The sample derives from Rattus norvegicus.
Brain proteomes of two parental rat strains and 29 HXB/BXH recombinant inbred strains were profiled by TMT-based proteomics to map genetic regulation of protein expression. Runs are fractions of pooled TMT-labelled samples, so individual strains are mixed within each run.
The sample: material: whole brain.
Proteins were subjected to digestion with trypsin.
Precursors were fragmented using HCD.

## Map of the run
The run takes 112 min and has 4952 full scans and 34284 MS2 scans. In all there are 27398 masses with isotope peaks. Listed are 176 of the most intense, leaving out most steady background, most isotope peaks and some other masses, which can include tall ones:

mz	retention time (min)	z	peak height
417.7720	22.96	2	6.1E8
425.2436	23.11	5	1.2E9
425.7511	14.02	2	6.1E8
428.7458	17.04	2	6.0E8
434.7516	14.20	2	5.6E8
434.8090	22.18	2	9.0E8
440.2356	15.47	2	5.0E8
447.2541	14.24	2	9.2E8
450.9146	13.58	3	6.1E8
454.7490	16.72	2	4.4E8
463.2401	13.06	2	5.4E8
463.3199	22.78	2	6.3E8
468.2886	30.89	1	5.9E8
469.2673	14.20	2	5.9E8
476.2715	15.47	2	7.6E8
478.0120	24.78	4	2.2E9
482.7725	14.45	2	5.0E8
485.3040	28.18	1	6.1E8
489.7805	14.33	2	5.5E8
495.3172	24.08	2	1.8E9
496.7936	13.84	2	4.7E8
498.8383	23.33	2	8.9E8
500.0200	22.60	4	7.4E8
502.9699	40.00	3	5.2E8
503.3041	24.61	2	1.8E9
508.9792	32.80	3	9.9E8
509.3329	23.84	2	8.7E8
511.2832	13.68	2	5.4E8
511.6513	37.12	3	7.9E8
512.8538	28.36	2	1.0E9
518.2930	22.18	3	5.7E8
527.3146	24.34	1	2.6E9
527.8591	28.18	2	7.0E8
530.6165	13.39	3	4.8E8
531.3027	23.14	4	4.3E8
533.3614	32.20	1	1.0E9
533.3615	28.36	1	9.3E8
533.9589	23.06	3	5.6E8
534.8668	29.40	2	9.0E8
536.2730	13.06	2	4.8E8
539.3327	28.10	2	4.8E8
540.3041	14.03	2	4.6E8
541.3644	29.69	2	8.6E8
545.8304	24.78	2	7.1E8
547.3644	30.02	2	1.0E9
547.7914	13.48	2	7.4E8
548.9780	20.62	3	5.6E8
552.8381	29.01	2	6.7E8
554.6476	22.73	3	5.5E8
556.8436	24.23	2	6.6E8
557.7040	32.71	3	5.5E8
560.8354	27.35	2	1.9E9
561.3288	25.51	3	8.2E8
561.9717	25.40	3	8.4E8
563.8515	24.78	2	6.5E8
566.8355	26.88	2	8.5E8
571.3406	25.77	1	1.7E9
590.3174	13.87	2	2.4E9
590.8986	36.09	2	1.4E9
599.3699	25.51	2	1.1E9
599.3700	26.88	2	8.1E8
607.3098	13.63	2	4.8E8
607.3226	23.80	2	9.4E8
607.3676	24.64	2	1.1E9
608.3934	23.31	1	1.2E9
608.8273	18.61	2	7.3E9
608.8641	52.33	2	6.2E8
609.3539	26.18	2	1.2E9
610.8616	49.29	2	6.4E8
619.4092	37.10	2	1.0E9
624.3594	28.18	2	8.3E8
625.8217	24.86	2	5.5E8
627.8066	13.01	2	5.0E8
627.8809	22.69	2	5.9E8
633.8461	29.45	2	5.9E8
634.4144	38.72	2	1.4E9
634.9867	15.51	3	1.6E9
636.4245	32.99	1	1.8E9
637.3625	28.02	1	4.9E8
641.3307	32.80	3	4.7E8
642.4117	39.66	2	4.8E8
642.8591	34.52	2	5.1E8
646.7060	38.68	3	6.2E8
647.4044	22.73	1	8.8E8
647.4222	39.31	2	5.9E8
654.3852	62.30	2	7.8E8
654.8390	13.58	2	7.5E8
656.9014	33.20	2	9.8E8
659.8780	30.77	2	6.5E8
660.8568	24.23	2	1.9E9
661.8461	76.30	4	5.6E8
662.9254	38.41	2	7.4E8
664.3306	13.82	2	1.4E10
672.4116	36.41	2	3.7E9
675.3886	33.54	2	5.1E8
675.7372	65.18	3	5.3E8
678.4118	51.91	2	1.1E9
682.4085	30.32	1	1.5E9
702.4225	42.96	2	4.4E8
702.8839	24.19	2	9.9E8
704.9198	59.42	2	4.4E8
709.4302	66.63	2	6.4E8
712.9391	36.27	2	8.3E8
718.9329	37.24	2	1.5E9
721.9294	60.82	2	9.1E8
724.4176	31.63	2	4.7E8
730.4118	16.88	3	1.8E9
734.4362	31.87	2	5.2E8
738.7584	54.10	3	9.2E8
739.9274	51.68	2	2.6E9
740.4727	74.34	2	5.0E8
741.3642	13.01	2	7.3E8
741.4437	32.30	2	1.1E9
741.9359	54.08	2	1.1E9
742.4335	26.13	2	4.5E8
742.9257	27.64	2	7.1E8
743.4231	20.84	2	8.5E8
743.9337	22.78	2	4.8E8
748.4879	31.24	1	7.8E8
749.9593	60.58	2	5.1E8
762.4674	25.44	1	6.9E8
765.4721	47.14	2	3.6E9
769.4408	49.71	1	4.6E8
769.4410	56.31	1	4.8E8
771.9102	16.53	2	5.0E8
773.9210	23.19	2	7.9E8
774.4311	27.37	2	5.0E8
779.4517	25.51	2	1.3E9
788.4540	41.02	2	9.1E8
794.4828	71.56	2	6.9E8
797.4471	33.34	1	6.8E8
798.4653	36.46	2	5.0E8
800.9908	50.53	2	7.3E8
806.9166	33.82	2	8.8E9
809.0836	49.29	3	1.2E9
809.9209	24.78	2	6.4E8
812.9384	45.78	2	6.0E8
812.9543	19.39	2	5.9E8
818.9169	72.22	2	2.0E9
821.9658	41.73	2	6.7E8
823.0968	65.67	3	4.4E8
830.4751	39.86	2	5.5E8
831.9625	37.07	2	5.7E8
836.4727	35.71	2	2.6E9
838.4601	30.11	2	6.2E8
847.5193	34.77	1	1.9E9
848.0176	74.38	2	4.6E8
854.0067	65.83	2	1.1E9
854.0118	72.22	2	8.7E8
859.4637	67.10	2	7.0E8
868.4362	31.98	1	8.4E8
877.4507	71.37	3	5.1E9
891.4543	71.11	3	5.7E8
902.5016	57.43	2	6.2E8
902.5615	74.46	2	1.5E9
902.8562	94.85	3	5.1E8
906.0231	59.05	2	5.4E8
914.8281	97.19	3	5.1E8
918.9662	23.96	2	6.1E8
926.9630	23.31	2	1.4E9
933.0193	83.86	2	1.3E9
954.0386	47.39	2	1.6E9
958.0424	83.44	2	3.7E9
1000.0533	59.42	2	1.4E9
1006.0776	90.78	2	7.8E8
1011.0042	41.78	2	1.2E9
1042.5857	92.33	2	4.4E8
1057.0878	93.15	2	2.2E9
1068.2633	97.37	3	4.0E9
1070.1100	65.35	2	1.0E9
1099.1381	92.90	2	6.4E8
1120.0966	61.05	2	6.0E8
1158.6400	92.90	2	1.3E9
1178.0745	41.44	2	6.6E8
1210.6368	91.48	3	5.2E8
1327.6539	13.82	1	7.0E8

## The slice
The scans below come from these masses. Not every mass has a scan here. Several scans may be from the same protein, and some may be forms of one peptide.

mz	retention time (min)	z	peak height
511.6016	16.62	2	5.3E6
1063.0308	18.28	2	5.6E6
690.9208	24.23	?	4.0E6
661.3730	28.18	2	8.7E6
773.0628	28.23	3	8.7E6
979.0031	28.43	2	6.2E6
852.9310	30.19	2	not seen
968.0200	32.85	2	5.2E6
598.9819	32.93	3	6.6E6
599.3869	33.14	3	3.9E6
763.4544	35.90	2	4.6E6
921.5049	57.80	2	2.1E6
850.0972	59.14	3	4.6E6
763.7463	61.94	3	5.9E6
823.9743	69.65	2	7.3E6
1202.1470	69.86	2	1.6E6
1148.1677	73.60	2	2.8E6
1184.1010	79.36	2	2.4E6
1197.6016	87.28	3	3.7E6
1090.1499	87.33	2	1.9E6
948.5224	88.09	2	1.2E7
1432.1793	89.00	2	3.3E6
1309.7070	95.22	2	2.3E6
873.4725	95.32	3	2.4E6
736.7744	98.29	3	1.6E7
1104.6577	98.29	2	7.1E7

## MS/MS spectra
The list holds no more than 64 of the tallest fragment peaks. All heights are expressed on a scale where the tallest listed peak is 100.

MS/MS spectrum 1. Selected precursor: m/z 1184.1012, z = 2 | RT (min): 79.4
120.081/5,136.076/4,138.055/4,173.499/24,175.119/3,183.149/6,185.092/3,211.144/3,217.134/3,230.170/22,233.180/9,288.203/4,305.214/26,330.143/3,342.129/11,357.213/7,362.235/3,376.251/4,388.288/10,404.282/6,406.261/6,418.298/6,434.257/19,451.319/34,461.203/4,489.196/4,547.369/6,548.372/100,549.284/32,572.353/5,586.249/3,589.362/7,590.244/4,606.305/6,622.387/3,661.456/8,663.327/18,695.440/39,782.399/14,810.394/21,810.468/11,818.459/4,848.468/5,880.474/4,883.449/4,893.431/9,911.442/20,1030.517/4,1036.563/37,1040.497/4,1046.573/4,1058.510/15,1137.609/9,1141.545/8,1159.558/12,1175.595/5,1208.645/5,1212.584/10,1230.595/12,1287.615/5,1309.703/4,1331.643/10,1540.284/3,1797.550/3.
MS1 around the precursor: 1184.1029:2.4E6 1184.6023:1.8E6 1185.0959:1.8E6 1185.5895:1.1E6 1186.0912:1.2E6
Sequence: (+304.21)-EDGGFTFTATPEDFPK(+304.21) - very high, 99%
Explained peaks:
  120.08 imm. F
  305.21 intact tag
  342.13 internal PED
  406.26 a1
  434.26 b1
  451.32 y1
  489.20 internal PEDF
  548.37 y2
  549.28 b2
  586.25 internal PEDFP
  606.31 b3
  663.33 b4
  695.44 y3
  782.40 a5
  810.39 b5
  810.47 y4
  883.45 a6
  893.43 b6-H2O
  911.44 b6
  1030.52 a7
  1036.56 y6
  1040.50 b7-H2O
  1058.51 b7
  1137.61 y7
  1141.55 b8-H2O
  1159.56 b8
  1175.60 parent-NH3²⁺
  1208.65 y8
  1212.58 b9-H2O
  1230.60 b9
  1309.70 y9
  1331.64 b10

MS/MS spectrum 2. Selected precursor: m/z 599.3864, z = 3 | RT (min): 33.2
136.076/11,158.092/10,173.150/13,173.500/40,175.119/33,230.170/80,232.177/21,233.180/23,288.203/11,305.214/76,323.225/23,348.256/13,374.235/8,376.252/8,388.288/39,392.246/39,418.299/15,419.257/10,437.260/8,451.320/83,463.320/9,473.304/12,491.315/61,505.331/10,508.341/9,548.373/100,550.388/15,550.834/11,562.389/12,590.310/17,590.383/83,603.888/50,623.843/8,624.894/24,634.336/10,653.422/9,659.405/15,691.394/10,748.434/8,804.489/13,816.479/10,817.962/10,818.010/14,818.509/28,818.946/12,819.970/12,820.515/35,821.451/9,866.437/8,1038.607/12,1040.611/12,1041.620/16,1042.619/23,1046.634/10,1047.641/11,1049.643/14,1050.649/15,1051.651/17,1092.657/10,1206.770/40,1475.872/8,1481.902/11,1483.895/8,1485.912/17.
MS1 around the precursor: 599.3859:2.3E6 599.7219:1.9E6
Sequence: (+304.21)-SVVPEK(+304.21)PK(+304.21) - very high, 99%
Explained peaks:
  305.21 intact tag
  392.25 b1
  451.32 y1
  463.32 a2
  473.30 b2-H2O
  491.32 b2
  548.37 y2
  562.39 a3
  590.38 b3
  603.89 y5²⁺
  624.89 b6²⁺
  653.42 y6²⁺
  659.41 internal PEK(+304.21)
  816.48 b5
  1206.77 y5

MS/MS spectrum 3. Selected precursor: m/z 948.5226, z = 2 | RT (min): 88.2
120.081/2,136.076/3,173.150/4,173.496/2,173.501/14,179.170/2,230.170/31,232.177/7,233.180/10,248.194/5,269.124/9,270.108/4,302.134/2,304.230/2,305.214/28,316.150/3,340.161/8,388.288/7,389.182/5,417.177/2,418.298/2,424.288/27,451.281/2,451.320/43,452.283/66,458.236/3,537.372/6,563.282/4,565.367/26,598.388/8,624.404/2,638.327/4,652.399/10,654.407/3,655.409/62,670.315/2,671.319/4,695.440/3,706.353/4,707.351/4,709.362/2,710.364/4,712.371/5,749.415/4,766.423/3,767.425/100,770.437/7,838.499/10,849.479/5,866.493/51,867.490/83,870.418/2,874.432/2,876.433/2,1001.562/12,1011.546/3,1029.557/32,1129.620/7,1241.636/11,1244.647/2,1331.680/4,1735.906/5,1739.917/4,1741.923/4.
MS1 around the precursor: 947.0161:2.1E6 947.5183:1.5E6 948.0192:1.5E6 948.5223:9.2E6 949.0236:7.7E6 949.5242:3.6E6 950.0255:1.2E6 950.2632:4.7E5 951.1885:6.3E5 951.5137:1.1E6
Sequence: (+304.21)-FLSDVYPDGFK(+304.21) - very high, 99%
Explained peaks:
  120.08 imm. F
  136.08 imm. Y
  270.11 internal PDG
  302.13 internal SDV
  305.21 intact tag
  316.15 internal LSD
  417.18 internal PDGF
  424.29 a1
  451.32 y1
  452.28 b1
  537.37 a2
  565.37 b2
  598.39 y2
  624.40 a3
  652.40 b3
  655.41 y3
  749.42 b4-H2O
  767.43 b4
  770.44 y4
  838.50 a5
  849.48 y5-H2O
  866.49 b5
  867.49 y5
  1001.56 a6
  1011.55 b6-H2O
  1029.56 b6
  1129.62 y7
  1241.64 b8
  1244.65 y8
  1331.68 y9

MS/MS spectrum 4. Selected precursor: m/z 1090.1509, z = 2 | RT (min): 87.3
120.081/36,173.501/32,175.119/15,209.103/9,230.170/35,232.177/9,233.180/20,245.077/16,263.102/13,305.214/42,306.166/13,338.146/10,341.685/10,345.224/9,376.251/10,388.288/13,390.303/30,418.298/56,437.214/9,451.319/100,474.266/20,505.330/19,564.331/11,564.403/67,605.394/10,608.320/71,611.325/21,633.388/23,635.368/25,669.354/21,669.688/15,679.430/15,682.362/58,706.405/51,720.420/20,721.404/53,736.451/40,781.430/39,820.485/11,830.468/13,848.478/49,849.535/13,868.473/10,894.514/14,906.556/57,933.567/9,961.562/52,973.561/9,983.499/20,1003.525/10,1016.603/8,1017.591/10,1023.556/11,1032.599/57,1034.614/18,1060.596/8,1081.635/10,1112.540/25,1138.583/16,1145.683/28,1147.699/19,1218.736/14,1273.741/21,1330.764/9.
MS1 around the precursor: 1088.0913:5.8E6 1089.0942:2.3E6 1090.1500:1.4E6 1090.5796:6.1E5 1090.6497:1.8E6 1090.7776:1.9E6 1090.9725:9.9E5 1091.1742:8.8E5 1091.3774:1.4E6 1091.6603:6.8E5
Sequence: (+304.21)-LSQSQLALQGLGDLK(+304.21) - very high, 99%
Explained peaks:
  305.21 intact tag
  390.30 a1
  418.30 b1
  451.32 y1
  505.33 b2
  564.40 y2
  605.39 a3
  633.39 b3
  679.43 y3
  720.42 b4
  736.45 y4
  820.49 a5
  830.47 b5-H2O
  848.48 b5
  849.54 y5
  906.56 y6
  933.57 a6
  961.56 b6
  1016.60 y7-H2O
  1017.59 y7-NH3
  1032.60 b7
  1034.61 y7
  1081.64 parent-NH3²⁺
  1145.68 b8
  1147.70 y8
  1218.74 y9
  1273.74 b9
  1330.76 b10

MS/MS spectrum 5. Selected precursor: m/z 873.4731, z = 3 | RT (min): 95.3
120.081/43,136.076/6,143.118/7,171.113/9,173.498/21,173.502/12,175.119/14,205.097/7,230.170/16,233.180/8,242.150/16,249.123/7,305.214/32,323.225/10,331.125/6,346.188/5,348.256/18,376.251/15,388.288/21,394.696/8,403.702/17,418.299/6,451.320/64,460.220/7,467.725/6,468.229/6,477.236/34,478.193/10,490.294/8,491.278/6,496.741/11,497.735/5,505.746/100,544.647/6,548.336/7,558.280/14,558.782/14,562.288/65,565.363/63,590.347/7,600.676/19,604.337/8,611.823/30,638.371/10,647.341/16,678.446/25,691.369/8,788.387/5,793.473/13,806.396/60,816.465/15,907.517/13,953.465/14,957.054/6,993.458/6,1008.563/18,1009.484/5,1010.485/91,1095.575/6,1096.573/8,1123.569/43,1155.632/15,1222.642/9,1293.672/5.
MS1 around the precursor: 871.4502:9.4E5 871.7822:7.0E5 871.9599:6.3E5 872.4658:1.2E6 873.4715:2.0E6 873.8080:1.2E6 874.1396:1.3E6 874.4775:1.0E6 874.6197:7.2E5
Sequence: (+304.21)-ANNSDFGLVAAVFTNDINK(+304.21) - very high, 99%
Explained peaks:
  120.08 imm. F
  143.12 internal GL-CO
  171.11 internal GL
  205.10 internal FG
  242.15 internal VAA
  249.12 internal FT
  305.21 intact tag
  331.13 internal TND
  348.26 a1
  376.25 b1
  451.32 y1
  478.19 internal FTND
  490.29 b2
  548.34 y2-NH3
  565.36 y2
  604.34 b3
  678.45 y3
  691.37 b4
  788.39 b5-H2O
  793.47 y4
  806.40 b5
  907.52 y5
  953.47 b6
  993.46 b7-NH3
  1008.56 y6
  1010.49 b7
  1095.58 a8
  1096.57 a8 M+1
  1123.57 b8
  1155.63 y7
  1222.64 b9
  1293.67 b10

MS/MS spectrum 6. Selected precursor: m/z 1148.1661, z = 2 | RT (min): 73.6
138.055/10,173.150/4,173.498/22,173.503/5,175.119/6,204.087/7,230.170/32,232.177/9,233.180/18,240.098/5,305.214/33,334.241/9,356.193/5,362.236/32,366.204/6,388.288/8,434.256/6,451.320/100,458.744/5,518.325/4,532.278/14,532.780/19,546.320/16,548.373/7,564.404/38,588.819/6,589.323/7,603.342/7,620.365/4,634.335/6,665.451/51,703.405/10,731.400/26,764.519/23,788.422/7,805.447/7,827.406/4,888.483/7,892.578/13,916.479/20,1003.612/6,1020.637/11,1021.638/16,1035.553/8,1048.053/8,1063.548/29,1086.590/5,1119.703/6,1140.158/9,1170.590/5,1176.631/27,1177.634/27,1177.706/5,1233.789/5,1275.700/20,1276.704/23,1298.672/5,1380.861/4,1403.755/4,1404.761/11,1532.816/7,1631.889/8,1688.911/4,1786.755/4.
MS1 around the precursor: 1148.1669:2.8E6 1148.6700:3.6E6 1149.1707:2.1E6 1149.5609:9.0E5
Sequence: (+304.21)-GPSGQGQFLVQQVTLK(+304.21) - very high, 99%
Explained peaks:
  305.21 intact tag
  334.24 a1
  356.19 internal VQQ
  362.24 b1
  451.32 y1
  518.33 a3
  546.32 b3
  564.40 y2
  603.34 b4
  665.45 y3
  703.41 a5
  731.40 b5
  764.52 y4
  788.42 b6
  888.48 a7
  892.58 y5
  916.48 b7
  1003.61 y6-NH3
  1020.64 y6
  1035.55 a8
  1063.55 b8
  1119.70 y7
  1176.63 b9
  1177.63 b9 M+1
  1275.70 b10
  1276.70 b10 M+1
  1403.76 b11

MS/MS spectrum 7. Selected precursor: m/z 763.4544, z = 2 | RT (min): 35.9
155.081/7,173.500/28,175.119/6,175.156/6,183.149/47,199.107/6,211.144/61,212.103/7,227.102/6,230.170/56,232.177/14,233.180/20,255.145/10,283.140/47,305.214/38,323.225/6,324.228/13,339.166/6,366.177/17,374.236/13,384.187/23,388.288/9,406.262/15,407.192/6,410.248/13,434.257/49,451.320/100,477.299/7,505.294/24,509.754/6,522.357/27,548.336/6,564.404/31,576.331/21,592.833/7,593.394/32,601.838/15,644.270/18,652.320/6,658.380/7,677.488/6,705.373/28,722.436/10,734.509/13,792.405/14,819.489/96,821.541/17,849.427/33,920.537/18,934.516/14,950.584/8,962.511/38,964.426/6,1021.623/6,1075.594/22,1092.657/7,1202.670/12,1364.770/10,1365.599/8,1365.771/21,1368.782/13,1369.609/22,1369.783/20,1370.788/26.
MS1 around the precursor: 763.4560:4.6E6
Sequence: (+304.21)-EAAESGIIK(+304.21) - very high, 99%
Explained peaks:
  305.21 intact tag
  406.26 a1
  434.26 b1
  451.32 y1
  477.30 a2
  505.29 b2
  548.34 a3
  564.40 y2
  576.33 b3
  677.49 y3
  705.37 b4
  734.51 y4
  792.41 b5
  821.54 y5
  849.43 b6
  934.52 a7
  950.58 y6
  962.51 b7
  1021.62 y7
  1075.59 b8
  1092.66 y8

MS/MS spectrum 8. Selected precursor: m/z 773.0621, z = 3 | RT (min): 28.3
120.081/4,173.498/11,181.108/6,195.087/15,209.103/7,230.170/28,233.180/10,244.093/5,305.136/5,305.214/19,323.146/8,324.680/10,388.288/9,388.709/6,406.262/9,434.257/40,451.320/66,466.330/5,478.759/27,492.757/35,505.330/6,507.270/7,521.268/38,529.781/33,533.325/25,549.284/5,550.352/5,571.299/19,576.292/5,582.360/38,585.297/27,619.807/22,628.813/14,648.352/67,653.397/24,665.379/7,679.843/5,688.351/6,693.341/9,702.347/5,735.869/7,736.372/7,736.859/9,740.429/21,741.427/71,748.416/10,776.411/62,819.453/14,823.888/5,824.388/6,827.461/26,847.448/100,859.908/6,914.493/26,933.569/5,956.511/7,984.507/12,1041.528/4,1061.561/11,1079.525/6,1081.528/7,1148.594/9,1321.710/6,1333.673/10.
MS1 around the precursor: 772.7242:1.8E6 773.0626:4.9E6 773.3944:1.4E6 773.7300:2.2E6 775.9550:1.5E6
Sequence: (+304.21)-EVDQAHGQSFSSSAMK(+304.21) - very high, 99%
Explained peaks:
  120.08 imm. F
  181.11 internal AH-CO
  195.09 internal HG
  209.10 internal AH
  244.09 internal DQ
  305.21 intact tag
  323.15 internal HGQ
  406.26 a1
  434.26 b1
  451.32 y1
  492.76 b6²⁺
  505.33 a2
  521.27 b7²⁺
  533.33 b2
  576.29 b8-H2O²⁺
  582.36 y2
  585.30 b8²⁺
  619.81 b9-H2O²⁺
  628.81 b9²⁺
  648.35 b3
  653.40 y3
  693.34 b10-H2O²⁺
  702.35 b10²⁺
  735.87 y11²⁺
  736.37 y11²⁺ M+1
  736.86 b11-H2O²⁺
  740.43 y4
  748.42 a4
  776.41 b4
  819.45 a5
  823.89 b13-H2O²⁺
  824.39 b13-NH3²⁺
  827.46 y5
  847.45 b5
  859.91 b14-NH3²⁺
  914.49 y6
  956.51 a6
  984.51 b6
  1041.53 b7
  1061.56 y7
  1148.59 y8
  1333.67 y10

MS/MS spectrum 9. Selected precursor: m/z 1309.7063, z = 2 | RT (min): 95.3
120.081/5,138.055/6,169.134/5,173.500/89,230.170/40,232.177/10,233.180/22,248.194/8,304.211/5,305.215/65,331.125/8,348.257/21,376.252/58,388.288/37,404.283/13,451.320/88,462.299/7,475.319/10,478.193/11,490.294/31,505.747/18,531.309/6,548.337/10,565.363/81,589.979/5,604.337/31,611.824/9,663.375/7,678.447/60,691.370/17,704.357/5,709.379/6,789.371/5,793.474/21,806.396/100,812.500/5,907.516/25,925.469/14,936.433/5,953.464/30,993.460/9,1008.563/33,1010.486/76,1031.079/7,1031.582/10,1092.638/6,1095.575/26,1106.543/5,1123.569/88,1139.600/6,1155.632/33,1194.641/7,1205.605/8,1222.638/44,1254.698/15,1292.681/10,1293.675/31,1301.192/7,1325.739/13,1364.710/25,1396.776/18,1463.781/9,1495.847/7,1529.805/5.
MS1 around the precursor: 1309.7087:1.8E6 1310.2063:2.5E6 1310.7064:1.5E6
The same neutral mass as scan 5, in a different charge state and at about the same time. Recurring here: scan 5's b10, y1, y2, y3, y4, y5, y6 and y7.
Sequence: (+304.21)-ANNSDFGLVAAVFTNDINK(+304.21) - very high, 99%
Explained peaks:
  120.08 imm. F
  305.22 intact tag
  331.13 internal TND
  348.26 a1
  376.25 b1
  451.32 y1
  462.30 a2
  478.19 internal FTND
  490.29 b2
  548.34 y2-NH3
  565.36 y2
  604.34 b3
  663.38 y9²⁺
  678.45 y3
  691.37 b4
  789.37 b5-NH3
  793.47 y4
  806.40 b5
  907.52 y5
  925.47 a6
  936.43 b6-NH3
  953.46 b6
  993.46 b7-NH3
  1008.56 y6
  1010.49 b7
  1095.58 a8
  1106.54 b8-NH3
  1123.57 b8
  1155.63 y7
  1194.64 a9
  1205.61 b9-NH3
  1222.64 b9
  1254.70 y8
  1293.68 b10
  1301.19 parent-NH3²⁺
  1325.74 y9
  1364.71 b11
  1396.78 y10
  1463.78 b12
  1495.85 y11

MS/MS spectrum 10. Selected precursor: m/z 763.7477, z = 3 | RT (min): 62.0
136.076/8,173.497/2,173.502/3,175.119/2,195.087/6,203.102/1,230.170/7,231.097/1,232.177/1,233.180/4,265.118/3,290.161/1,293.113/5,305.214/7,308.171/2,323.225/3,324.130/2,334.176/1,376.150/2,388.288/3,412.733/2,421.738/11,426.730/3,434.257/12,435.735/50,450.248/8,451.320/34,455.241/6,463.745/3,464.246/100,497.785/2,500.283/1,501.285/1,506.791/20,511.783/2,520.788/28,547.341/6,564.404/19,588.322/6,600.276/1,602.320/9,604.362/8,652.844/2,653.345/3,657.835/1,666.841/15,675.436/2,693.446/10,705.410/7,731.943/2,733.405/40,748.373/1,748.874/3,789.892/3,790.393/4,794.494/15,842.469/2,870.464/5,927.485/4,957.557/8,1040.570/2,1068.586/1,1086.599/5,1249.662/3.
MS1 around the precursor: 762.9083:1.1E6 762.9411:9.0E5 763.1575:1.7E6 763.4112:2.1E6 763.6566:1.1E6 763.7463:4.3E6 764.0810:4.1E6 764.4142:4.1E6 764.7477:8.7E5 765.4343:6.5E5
Sequence: (+304.21)-ELGEHGLYEYTELK(+304.21) - very high, 99%
Explained peaks:
  136.08 imm. Y
  195.09 internal HG
  203.10 internal TE-CO
  231.10 internal TE
  265.12 internal YT
  293.11 internal YE
  305.21 intact tag
  308.17 internal HGL
  324.13 internal GEH
  334.18 internal GLY
  426.73 b5-H2O²⁺
  434.26 b1
  435.74 b5²⁺
  451.32 y1
  455.24 b6-H2O²⁺
  464.25 b6²⁺
  511.78 b7-H2O²⁺
  520.79 b7²⁺
  547.34 b2
  564.40 y2
  602.32 b8²⁺
  604.36 b3
  657.84 b9-H2O²⁺
  666.84 b9²⁺
  675.44 y3-H2O
  693.45 y3
  705.41 a4
  733.41 b4
  748.37 b10²⁺
  748.87 b10²⁺ M+1
  789.89 b11-H2O²⁺
  790.39 b11-H2O²⁺ M+1
  794.49 y4
  842.47 a5
  870.46 b5
  927.49 b6
  957.56 y5
  1040.57 b7
  1068.59 y6-H2O
  1086.60 y6
  1249.66 y7

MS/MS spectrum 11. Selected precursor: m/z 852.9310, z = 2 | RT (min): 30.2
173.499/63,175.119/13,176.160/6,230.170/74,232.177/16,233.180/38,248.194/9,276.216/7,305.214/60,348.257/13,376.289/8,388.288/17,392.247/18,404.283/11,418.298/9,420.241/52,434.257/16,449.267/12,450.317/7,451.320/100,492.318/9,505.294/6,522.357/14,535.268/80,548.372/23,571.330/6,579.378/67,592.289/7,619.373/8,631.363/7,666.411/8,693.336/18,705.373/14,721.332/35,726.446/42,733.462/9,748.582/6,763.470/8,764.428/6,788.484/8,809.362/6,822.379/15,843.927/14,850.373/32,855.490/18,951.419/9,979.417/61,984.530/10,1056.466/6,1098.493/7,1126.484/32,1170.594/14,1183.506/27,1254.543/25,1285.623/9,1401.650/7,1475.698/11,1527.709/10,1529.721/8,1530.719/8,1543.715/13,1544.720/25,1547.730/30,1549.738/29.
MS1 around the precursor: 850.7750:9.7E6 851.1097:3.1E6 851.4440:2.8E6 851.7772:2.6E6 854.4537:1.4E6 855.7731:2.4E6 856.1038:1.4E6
Sequence: (+304.21)-DDGEEEFGAK(+304.21) - very high, 99%
Explained peaks:
  305.21 intact tag
  392.25 a1
  420.24 b1
  451.32 y1
  522.36 y2
  535.27 b2
  579.38 y3
  592.29 b3
  693.34 a4
  721.33 b4
  726.45 y4
  822.38 a5
  843.93 parent-H2O²⁺
  850.37 b5
  855.49 y5
  951.42 a6
  979.42 b6
  984.53 y6
  1098.49 a7
  1126.48 b7
  1170.59 y8
  1183.51 b8
  1254.54 b9
  1285.62 y9

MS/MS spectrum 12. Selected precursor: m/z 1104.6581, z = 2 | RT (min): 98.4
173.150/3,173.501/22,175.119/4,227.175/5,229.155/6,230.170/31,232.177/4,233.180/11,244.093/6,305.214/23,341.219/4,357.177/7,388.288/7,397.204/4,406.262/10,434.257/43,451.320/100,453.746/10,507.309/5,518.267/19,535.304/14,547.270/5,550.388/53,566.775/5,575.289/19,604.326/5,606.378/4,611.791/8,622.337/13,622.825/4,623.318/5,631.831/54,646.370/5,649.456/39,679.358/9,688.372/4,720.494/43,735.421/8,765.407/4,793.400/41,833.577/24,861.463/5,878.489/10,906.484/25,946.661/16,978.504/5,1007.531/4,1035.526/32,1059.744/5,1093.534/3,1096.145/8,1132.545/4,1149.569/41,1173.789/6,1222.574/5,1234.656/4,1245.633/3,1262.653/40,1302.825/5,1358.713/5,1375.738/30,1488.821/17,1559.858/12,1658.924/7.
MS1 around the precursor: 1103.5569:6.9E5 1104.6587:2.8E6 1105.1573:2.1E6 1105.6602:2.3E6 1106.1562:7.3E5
Sequence: (+304.21)-ETSGNLENLLLAVVK(+304.21) - very high, 99%
Explained peaks:
  227.18 internal LL
  244.09 internal EN
  305.21 intact tag
  341.22 internal NLL
  357.18 internal NLE
  406.26 a1
  434.26 b1
  451.32 y1
  507.31 a2
  535.30 b2
  550.39 y2
  604.33 b3-H2O
  622.34 b3
  649.46 y3
  679.36 b4
  720.49 y4
  765.41 a5
  793.40 b5
  833.58 y5
  878.49 a6
  906.48 b6
  946.66 y6
  1007.53 a7
  1035.53 b7
  1059.74 y7
  1096.15 parent-NH3²⁺
  1132.55 b8-NH3
  1149.57 b8
  1173.79 y8
  1234.66 a9
  1245.63 b9-NH3
  1262.65 b9
  1302.83 y9
  1358.71 b10-NH3
  1375.74 b10
  1488.82 b11
  1559.86 b12
  1658.92 b13

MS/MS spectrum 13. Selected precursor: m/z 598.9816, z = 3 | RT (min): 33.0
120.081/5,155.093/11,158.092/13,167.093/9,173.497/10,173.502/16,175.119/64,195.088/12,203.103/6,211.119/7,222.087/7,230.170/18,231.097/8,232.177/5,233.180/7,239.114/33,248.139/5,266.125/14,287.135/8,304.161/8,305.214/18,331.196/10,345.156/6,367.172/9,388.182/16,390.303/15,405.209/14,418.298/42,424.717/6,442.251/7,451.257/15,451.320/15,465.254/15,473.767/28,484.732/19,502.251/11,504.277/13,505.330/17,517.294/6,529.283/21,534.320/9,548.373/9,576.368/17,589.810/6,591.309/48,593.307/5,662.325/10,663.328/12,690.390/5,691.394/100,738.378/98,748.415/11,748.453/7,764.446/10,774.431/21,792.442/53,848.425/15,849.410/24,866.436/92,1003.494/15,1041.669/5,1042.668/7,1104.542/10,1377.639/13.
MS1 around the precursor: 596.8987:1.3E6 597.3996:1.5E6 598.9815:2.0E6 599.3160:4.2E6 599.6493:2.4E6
Sequence: (+304.21)-ISADTHQFSVTER - very high, 99%
Explained peaks:
  120.08 imm. F
  158.09 y1-NH3
  175.12 y1
  203.10 internal TE-CO
  211.12 internal TH-CO
  231.10 internal TE
  239.11 internal TH
  266.13 internal HQ
  287.14 y2-NH3
  304.16 y2
  305.21 intact tag
  367.17 internal THQ
  388.18 y3-NH3
  390.30 a1
  405.21 y3
  418.30 b1
  424.72 y7-H2O²⁺
  465.25 b6²⁺
  502.25 y8²⁺
  504.28 y4
  505.33 b2
  529.28 b7²⁺
  548.37 a3
  576.37 b3
  591.31 y5
  593.31 parent-NH3³⁺
  691.39 b4
  738.38 y6
  764.45 a5
  774.43 b5-H2O
  792.44 b5
  848.43 y7-H2O
  849.41 y7-NH3
  866.44 y7
  1003.49 y8
  1104.54 y9
  1377.64 y12

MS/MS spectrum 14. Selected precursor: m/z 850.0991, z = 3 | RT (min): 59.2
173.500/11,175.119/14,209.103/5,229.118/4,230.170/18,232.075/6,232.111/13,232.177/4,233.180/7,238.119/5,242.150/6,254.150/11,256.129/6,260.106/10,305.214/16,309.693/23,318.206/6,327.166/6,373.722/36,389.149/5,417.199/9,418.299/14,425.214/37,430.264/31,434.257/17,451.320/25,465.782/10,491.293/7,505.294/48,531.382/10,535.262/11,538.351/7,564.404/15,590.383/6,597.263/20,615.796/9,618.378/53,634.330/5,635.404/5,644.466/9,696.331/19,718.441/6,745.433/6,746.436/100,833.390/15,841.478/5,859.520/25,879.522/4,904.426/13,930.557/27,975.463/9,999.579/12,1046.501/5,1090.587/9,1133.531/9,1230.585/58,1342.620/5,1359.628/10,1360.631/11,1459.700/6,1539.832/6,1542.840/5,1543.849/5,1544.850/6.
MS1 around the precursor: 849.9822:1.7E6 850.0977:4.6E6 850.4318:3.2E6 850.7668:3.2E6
Sequence: (+304.21)-EALQLAC(+57.02)VEPSAAAHVGDSYR - very high, 99%
Explained peaks:
  175.12 y1
  209.10 internal AH
  229.12 internal VE
  232.08 internal AC(+57.02)
  232.11 internal C(+57.02)V-CO
  238.12 internal PSA-H2O
  242.15 internal LQ
  256.13 internal PSA
  260.11 internal C(+57.02)V
  305.21 intact tag
  327.17 internal PSAA
  389.15 internal C(+57.02)VE
  417.20 y7²⁺
  425.21 y3
  434.26 b1
  505.29 b2
  535.26 internal PSAAAH
  590.38 a3
  597.26 y5
  615.80 y12²⁺
  618.38 b3
  696.33 y6
  718.44 a4
  746.44 b4
  833.39 y7
  859.52 b5
  904.43 y8
  930.56 b6
  975.46 y9
  1046.50 y10
  1090.59 b7
  1133.53 y11
  1230.59 y12
  1359.63 y13
  1360.63 y13 M+1

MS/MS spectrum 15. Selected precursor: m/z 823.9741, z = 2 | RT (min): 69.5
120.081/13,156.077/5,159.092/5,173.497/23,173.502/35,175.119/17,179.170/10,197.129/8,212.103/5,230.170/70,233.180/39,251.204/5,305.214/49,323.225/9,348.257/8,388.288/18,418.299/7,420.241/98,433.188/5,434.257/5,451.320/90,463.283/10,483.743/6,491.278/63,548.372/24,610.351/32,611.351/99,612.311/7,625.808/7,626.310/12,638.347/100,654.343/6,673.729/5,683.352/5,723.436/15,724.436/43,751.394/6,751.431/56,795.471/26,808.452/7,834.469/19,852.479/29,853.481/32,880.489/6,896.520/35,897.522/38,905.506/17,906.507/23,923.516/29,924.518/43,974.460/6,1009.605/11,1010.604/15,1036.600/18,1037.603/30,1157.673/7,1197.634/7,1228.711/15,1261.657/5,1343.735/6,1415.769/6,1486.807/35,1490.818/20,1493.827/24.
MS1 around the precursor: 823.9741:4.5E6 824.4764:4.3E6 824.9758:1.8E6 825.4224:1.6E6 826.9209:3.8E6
Sequence: (+304.21)-DAFITAIC(+57.02)K(+304.21) - very high, 99%
Explained peaks:
  120.08 imm. F
  305.21 intact tag
  420.24 b1
  451.32 y1
  463.28 a2
  491.28 b2
  610.35 a3
  611.35 y2
  638.35 b3
  723.44 a4
  724.44 y3
  751.43 b4
  795.47 y4
  834.47 b5-H2O
  852.48 b5
  853.48 b5 M+1
  896.52 y5
  897.52 y5 M+1
  905.51 b6-H2O
  923.52 b6
  1009.61 y6
  1036.60 b7

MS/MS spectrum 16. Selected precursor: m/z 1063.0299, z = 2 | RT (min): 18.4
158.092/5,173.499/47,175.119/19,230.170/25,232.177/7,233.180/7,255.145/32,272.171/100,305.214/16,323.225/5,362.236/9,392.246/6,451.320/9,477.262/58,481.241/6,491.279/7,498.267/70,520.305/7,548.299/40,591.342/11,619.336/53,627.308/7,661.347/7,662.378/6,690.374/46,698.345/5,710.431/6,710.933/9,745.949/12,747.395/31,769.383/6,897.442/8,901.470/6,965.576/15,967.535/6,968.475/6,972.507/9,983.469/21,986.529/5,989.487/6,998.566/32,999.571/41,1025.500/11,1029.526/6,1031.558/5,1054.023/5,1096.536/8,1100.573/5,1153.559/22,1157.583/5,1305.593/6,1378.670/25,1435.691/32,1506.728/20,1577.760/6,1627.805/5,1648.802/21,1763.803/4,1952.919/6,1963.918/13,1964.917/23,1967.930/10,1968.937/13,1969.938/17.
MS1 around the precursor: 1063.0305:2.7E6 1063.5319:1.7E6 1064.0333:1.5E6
Sequence: (+304.21)-GDAAAGPGAGAGAGAAAEPEPR - very high, 99%
Explained peaks:
  158.09 y1-NH3
  175.12 y1
  255.15 y2-NH3
  272.17 y2
  305.21 intact tag
  362.24 b1
  477.26 b2
  481.24 y4-NH3
  498.27 y4
  520.31 a3
  548.30 b3
  591.34 a4
  619.34 b4
  627.31 y5
  662.38 a5
  690.37 b5
  698.35 y6
  747.40 b6
  769.38 y7
  897.44 y9
  901.47 b8
  968.48 y10
  972.51 b9
  1025.50 y11
  1029.53 b10
  1054.02 parent-H2O²⁺
  1096.54 y12
  1100.57 b11
  1153.56 y13
  1157.58 b12
  1378.67 y16
  1435.69 y17
  1506.73 y18
  1577.76 y19
  1627.81 b18
  1648.80 y20

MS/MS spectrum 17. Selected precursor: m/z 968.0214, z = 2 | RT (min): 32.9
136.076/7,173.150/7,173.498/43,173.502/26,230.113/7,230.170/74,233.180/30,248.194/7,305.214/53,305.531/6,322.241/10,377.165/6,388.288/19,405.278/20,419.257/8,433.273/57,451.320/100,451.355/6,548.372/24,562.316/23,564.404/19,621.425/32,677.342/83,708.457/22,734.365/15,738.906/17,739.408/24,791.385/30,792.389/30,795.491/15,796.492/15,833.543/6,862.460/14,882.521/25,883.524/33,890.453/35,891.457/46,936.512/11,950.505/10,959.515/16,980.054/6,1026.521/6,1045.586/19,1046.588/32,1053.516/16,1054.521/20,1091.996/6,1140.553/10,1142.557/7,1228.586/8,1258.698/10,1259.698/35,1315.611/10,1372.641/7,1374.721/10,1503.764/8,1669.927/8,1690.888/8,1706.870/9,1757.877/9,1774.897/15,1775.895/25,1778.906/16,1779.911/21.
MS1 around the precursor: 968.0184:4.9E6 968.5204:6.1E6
Sequence: (+304.21)-QEDGGVYSSSGLK(+304.21) - very high, 99%
Explained peaks:
  136.08 imm. Y
  305.21 intact tag
  405.28 a1
  433.27 b1
  451.32 y1
  562.32 b2
  564.40 y2
  621.43 y3
  677.34 b3
  708.46 y4
  734.37 b4
  791.39 b5
  792.39 b5 M+1
  795.49 y5
  796.49 y5 M+1
  862.46 a6
  882.52 y6
  890.45 b6
  959.52 parent-NH3²⁺
  1045.59 y7
  1053.52 b7
  1054.52 b7 M+1
  1140.55 b8
  1258.70 y10

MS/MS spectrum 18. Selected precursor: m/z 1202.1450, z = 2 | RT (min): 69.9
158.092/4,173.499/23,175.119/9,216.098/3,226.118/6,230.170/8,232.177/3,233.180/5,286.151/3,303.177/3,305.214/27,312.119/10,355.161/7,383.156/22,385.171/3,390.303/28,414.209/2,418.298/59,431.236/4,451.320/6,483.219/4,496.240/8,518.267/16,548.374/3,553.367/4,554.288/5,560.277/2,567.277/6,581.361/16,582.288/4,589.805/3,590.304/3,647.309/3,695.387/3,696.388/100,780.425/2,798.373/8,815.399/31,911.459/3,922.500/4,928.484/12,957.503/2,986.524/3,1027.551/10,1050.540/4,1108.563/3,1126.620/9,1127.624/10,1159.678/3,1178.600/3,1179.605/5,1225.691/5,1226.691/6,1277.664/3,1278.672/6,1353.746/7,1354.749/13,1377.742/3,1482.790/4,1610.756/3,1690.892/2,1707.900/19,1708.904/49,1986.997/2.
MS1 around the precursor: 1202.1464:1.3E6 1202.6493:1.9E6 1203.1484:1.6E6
Sequence: (+304.21)-IYDPQEGAVVVLPAESQQR - very high, 99%
Explained peaks:
  158.09 y1-NH3
  175.12 y1
  216.10 internal SQ
  226.12 internal PQ
  286.15 y2-NH3
  303.18 y2
  305.21 intact tag
  355.16 internal PQE
  385.17 internal PAES
  390.30 a1
  414.21 y3-NH3
  418.30 b1
  431.24 y3
  483.22 internal PQEGA
  518.27 y4
  553.37 a2
  581.36 b2
  582.29 internal PQEGAV
  647.31 y5
  696.39 b3
  798.37 y7-NH3
  815.40 y7
  911.46 y8-NH3
  928.48 y8
  1027.55 y9
  1050.54 b6
  1126.62 y10
  1127.62 y10 M+1
  1178.60 b8
  1225.69 y11
  1226.69 y11 M+1
  1277.66 b9
  1353.75 y13
  1482.79 y14
  1707.90 y16

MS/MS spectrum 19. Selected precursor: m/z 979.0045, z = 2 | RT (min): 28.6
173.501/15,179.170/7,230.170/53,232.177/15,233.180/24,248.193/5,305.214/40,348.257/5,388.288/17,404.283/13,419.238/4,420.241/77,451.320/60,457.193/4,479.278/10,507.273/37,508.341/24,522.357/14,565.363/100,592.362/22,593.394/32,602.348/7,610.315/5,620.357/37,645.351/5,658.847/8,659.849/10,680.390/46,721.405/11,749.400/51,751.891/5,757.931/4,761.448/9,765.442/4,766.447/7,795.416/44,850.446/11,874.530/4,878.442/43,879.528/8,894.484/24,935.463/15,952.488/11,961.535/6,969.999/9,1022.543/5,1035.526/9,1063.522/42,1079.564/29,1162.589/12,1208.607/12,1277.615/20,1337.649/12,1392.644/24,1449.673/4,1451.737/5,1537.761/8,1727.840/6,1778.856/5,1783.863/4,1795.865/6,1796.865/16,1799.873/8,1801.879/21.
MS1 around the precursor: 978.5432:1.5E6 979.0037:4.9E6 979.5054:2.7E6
Sequence: (+304.21)-DSLEEGQVDDGGK(+304.21) - very high, 99%
Explained peaks:
  305.21 intact tag
  420.24 b1
  451.32 y1
  479.28 a2
  507.27 b2
  508.34 y2
  565.36 y3
  592.36 a3
  602.35 b3-H2O
  620.36 b3
  680.39 y4
  721.41 a4
  749.40 b4
  795.42 y5
  850.45 a5
  878.44 b5
  894.48 y6
  935.46 b6
  970.00 parent-H2O²⁺
  1022.54 y7
  1035.53 a7
  1063.52 b7
  1079.56 y8
  1162.59 b8
  1208.61 y9
  1277.62 b9
  1337.65 y10
  1392.64 b10
  1449.67 b11
  1537.76 y12

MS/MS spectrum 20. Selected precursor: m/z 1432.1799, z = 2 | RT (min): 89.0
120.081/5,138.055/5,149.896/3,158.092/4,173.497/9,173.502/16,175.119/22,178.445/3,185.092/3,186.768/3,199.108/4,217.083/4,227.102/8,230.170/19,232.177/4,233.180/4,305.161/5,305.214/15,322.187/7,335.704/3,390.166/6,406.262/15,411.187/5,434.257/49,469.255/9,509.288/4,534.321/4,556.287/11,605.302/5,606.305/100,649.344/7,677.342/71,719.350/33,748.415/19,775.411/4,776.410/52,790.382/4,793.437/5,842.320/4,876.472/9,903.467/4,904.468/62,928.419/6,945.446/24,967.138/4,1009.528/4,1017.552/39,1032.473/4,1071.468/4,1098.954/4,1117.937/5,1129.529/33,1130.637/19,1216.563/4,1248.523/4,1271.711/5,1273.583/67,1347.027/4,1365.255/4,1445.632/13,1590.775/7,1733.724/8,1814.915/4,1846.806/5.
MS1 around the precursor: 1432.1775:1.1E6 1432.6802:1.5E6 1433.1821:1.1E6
Sequence: (+304.21)-EGDAVQLLC(+57.02)QGDGSPSPEYSFFR - very high, 99%
Explained peaks:
  120.08 imm. F
  158.09 y1-NH3
  175.12 y1
  185.09 internal SP
  199.11 internal PE-CO
  227.10 internal PE
  305.16 y2-NH3
  305.21 intact tag
  322.19 y2
  390.17 internal PEY
  406.26 a1
  411.19 internal PSPE
  434.26 b1
  469.26 y3
  556.29 y4
  606.31 b3
  649.34 a4
  677.34 b4
  719.35 y5
  748.42 a5
  776.41 b5
  876.47 a6
  904.47 b6
  928.42 y7-NH3
  945.45 y7
  1017.55 b7
  1032.47 y8
  1129.53 y9
  1130.64 b8
  1216.56 y10
  1273.58 y11
  1445.63 y13
  1590.78 b12
  1733.72 y15
  1846.81 y16

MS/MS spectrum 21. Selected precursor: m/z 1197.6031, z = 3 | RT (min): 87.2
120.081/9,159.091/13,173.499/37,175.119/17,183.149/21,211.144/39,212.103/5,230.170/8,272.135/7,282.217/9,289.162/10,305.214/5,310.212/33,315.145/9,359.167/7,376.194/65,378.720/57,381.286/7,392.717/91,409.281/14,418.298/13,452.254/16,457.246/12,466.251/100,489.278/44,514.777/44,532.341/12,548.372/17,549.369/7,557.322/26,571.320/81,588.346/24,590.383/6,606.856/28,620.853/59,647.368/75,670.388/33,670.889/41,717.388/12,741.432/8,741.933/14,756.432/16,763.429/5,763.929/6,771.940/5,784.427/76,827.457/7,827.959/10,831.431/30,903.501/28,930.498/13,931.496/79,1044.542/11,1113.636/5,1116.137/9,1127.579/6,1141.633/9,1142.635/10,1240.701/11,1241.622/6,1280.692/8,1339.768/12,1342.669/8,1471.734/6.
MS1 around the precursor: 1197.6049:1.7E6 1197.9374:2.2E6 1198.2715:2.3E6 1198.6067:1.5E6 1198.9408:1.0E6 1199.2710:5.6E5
Sequence: (+304.21)-LNDHFPLVVWQTGSGTQTNM(+15.99)NVNEVISNR - very high, 99%
Explained peaks:
  120.08 imm. F
  159.09 imm. W
  175.12 y1
  183.15 internal PL-CO
  211.14 internal PL
  272.14 y2-NH3
  289.16 y2
  305.21 intact tag
  310.21 internal PLV
  315.15 internal WQ
  359.17 y3-NH3
  376.19 y3
  392.72 b4²⁺
  409.28 internal PLVV
  418.30 b1
  457.25 b5-H2O²⁺
  466.25 b5²⁺
  489.28 y4
  514.78 b6²⁺
  532.34 b2
  571.32 b7²⁺
  588.35 y5
  620.85 b8²⁺
  647.37 b3
  670.39 b9²⁺
  670.89 b9²⁺ M+1
  717.39 y6
  756.43 a4
  763.43 b10²⁺
  763.93 b10²⁺ M+1
  784.43 b4
  827.46 b11²⁺
  827.96 b11²⁺ M+1
  831.43 y7
  903.50 a5
  930.50 y8
  931.50 b5
  1044.54 y9
  1113.64 a7
  1127.58 y10-CH4SO
  1141.63 b7
  1142.64 b7 M+1
  1240.70 b8
  1241.62 y11-CH4SO
  1339.77 b9
  1342.67 y12-CH4SO

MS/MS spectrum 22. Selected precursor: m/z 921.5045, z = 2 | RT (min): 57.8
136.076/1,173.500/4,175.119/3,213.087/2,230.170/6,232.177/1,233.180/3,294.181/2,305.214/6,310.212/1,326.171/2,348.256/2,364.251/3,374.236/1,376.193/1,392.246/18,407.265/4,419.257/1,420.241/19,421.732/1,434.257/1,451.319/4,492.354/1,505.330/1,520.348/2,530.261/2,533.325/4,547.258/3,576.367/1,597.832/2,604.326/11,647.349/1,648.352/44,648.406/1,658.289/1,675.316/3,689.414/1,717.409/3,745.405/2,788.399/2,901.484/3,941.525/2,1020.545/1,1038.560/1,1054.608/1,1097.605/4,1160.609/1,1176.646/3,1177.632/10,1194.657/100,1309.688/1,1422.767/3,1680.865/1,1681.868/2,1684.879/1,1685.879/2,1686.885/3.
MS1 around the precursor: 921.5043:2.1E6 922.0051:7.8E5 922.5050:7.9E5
Sequence: (+304.21)-DIDPPVLIQGNSNR - very high, 99%
Explained peaks:
  175.12 y1
  213.09 internal DP
  294.18 internal PPV
  305.21 intact tag
  310.21 internal PVL
  326.17 internal IDP
  376.19 y3
  392.25 a1
  407.27 internal PPVL
  420.24 b1
  505.33 a2
  520.35 internal PPVLI
  533.33 b2
  547.26 y5
  597.83 y11²⁺
  648.35 b3
  648.41 internal PPVLIQ
  658.29 y6-NH3
  675.32 y6
  717.41 a4
  745.41 b4
  788.40 y7
  901.48 y8
  941.53 b6
  1054.61 b7
  1097.61 y10
  1176.65 y11-H2O
  1177.63 y11-NH3
  1194.66 y11
  1309.69 y12
  1422.77 y13

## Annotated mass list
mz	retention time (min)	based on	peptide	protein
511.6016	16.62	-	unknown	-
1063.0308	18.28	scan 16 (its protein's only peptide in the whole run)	(+304.21)-GDAAAGPGAGAGAGAAAEPEPR	Nxn (rests on one peptide)
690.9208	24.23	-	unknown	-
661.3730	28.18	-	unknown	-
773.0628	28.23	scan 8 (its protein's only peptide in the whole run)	(+304.21)-EVDQAHGQSFSSSAMK(+304.21)	Tmem201 (rests on one peptide)
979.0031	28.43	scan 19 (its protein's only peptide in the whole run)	(+304.21)-DSLEEGQVDDGGK(+304.21)	Tmcc1 (rests on one peptide)
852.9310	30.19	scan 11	(+304.21)-DDGEEEFGAK(+304.21)	a variant or close relative of Ccar2
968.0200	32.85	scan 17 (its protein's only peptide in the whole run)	(+304.21)-QEDGGVYSSSGLK(+304.21)	Fer (rests on one peptide)
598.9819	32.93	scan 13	(+304.21)-ISADTHQFSVTER	Ergic2
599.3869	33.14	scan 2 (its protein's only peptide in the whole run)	(+304.21)-SVVPEK(+304.21)PK(+304.21)	Gabra1 (rests on one peptide)
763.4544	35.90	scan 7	(+304.21)-EAAESGIIK(+304.21)	Mon2
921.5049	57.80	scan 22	(+304.21)-DIDPPVLIQGNSNR	Mon2
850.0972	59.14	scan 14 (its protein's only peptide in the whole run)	(+304.21)-EALQLAC(+57.02)VEPSAAAHVGDSYR	Hdhd3 (rests on one peptide)
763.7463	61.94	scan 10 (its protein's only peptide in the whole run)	(+304.21)-ELGEHGLYEYTELK(+304.21)	Aldh1a1 (rests on one peptide)
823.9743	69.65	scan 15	(+304.21)-DAFITAIC(+57.02)K(+304.21)	Mon2
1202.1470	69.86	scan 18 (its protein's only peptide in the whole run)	(+304.21)-IYDPQEGAVVVLPAESQQR	Tex10 (rests on one peptide)
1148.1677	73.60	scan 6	(+304.21)-GPSGQGQFLVQQVTLK(+304.21)	Mogs
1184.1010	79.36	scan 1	(+304.21)-EDGGFTFTATPEDFPK(+304.21)	Tbl2
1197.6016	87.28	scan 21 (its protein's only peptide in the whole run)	(+304.21)-LNDHFPLVVWQTGSGTQTNM(+15.99)NVNEVISNR	Fh (rests on one peptide)
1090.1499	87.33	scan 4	(+304.21)-LSQSQLALQGLGDLK(+304.21)	Hars2
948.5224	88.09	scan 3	(+304.21)-FLSDVYPDGFK(+304.21)	Pcca
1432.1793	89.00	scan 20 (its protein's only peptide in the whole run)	(+304.21)-EGDAVQLLC(+57.02)QGDGSPSPEYSFFR	Bcam (rests on one peptide)
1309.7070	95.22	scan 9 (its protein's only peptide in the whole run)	(+304.21)-ANNSDFGLVAAVFTNDINK(+304.21)	Aldh1a2 (rests on one peptide)
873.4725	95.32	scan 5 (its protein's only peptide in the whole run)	(+304.21)-ANNSDFGLVAAVFTNDINK(+304.21)	Aldh1a2 (rests on one peptide)
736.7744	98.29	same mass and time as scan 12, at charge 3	(+304.21)-ETSGNLENLLLAVVK(+304.21)	Anxa5
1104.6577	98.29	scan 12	(+304.21)-ETSGNLENLLLAVVK(+304.21)	Anxa5

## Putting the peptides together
- Scans 7, 15 and 22: 3 peptides of Protein MON2 homolog (Mon2, D3ZCG3). These scans cover residues 37-45, 189-202 and 599-607 of its 1715 residues.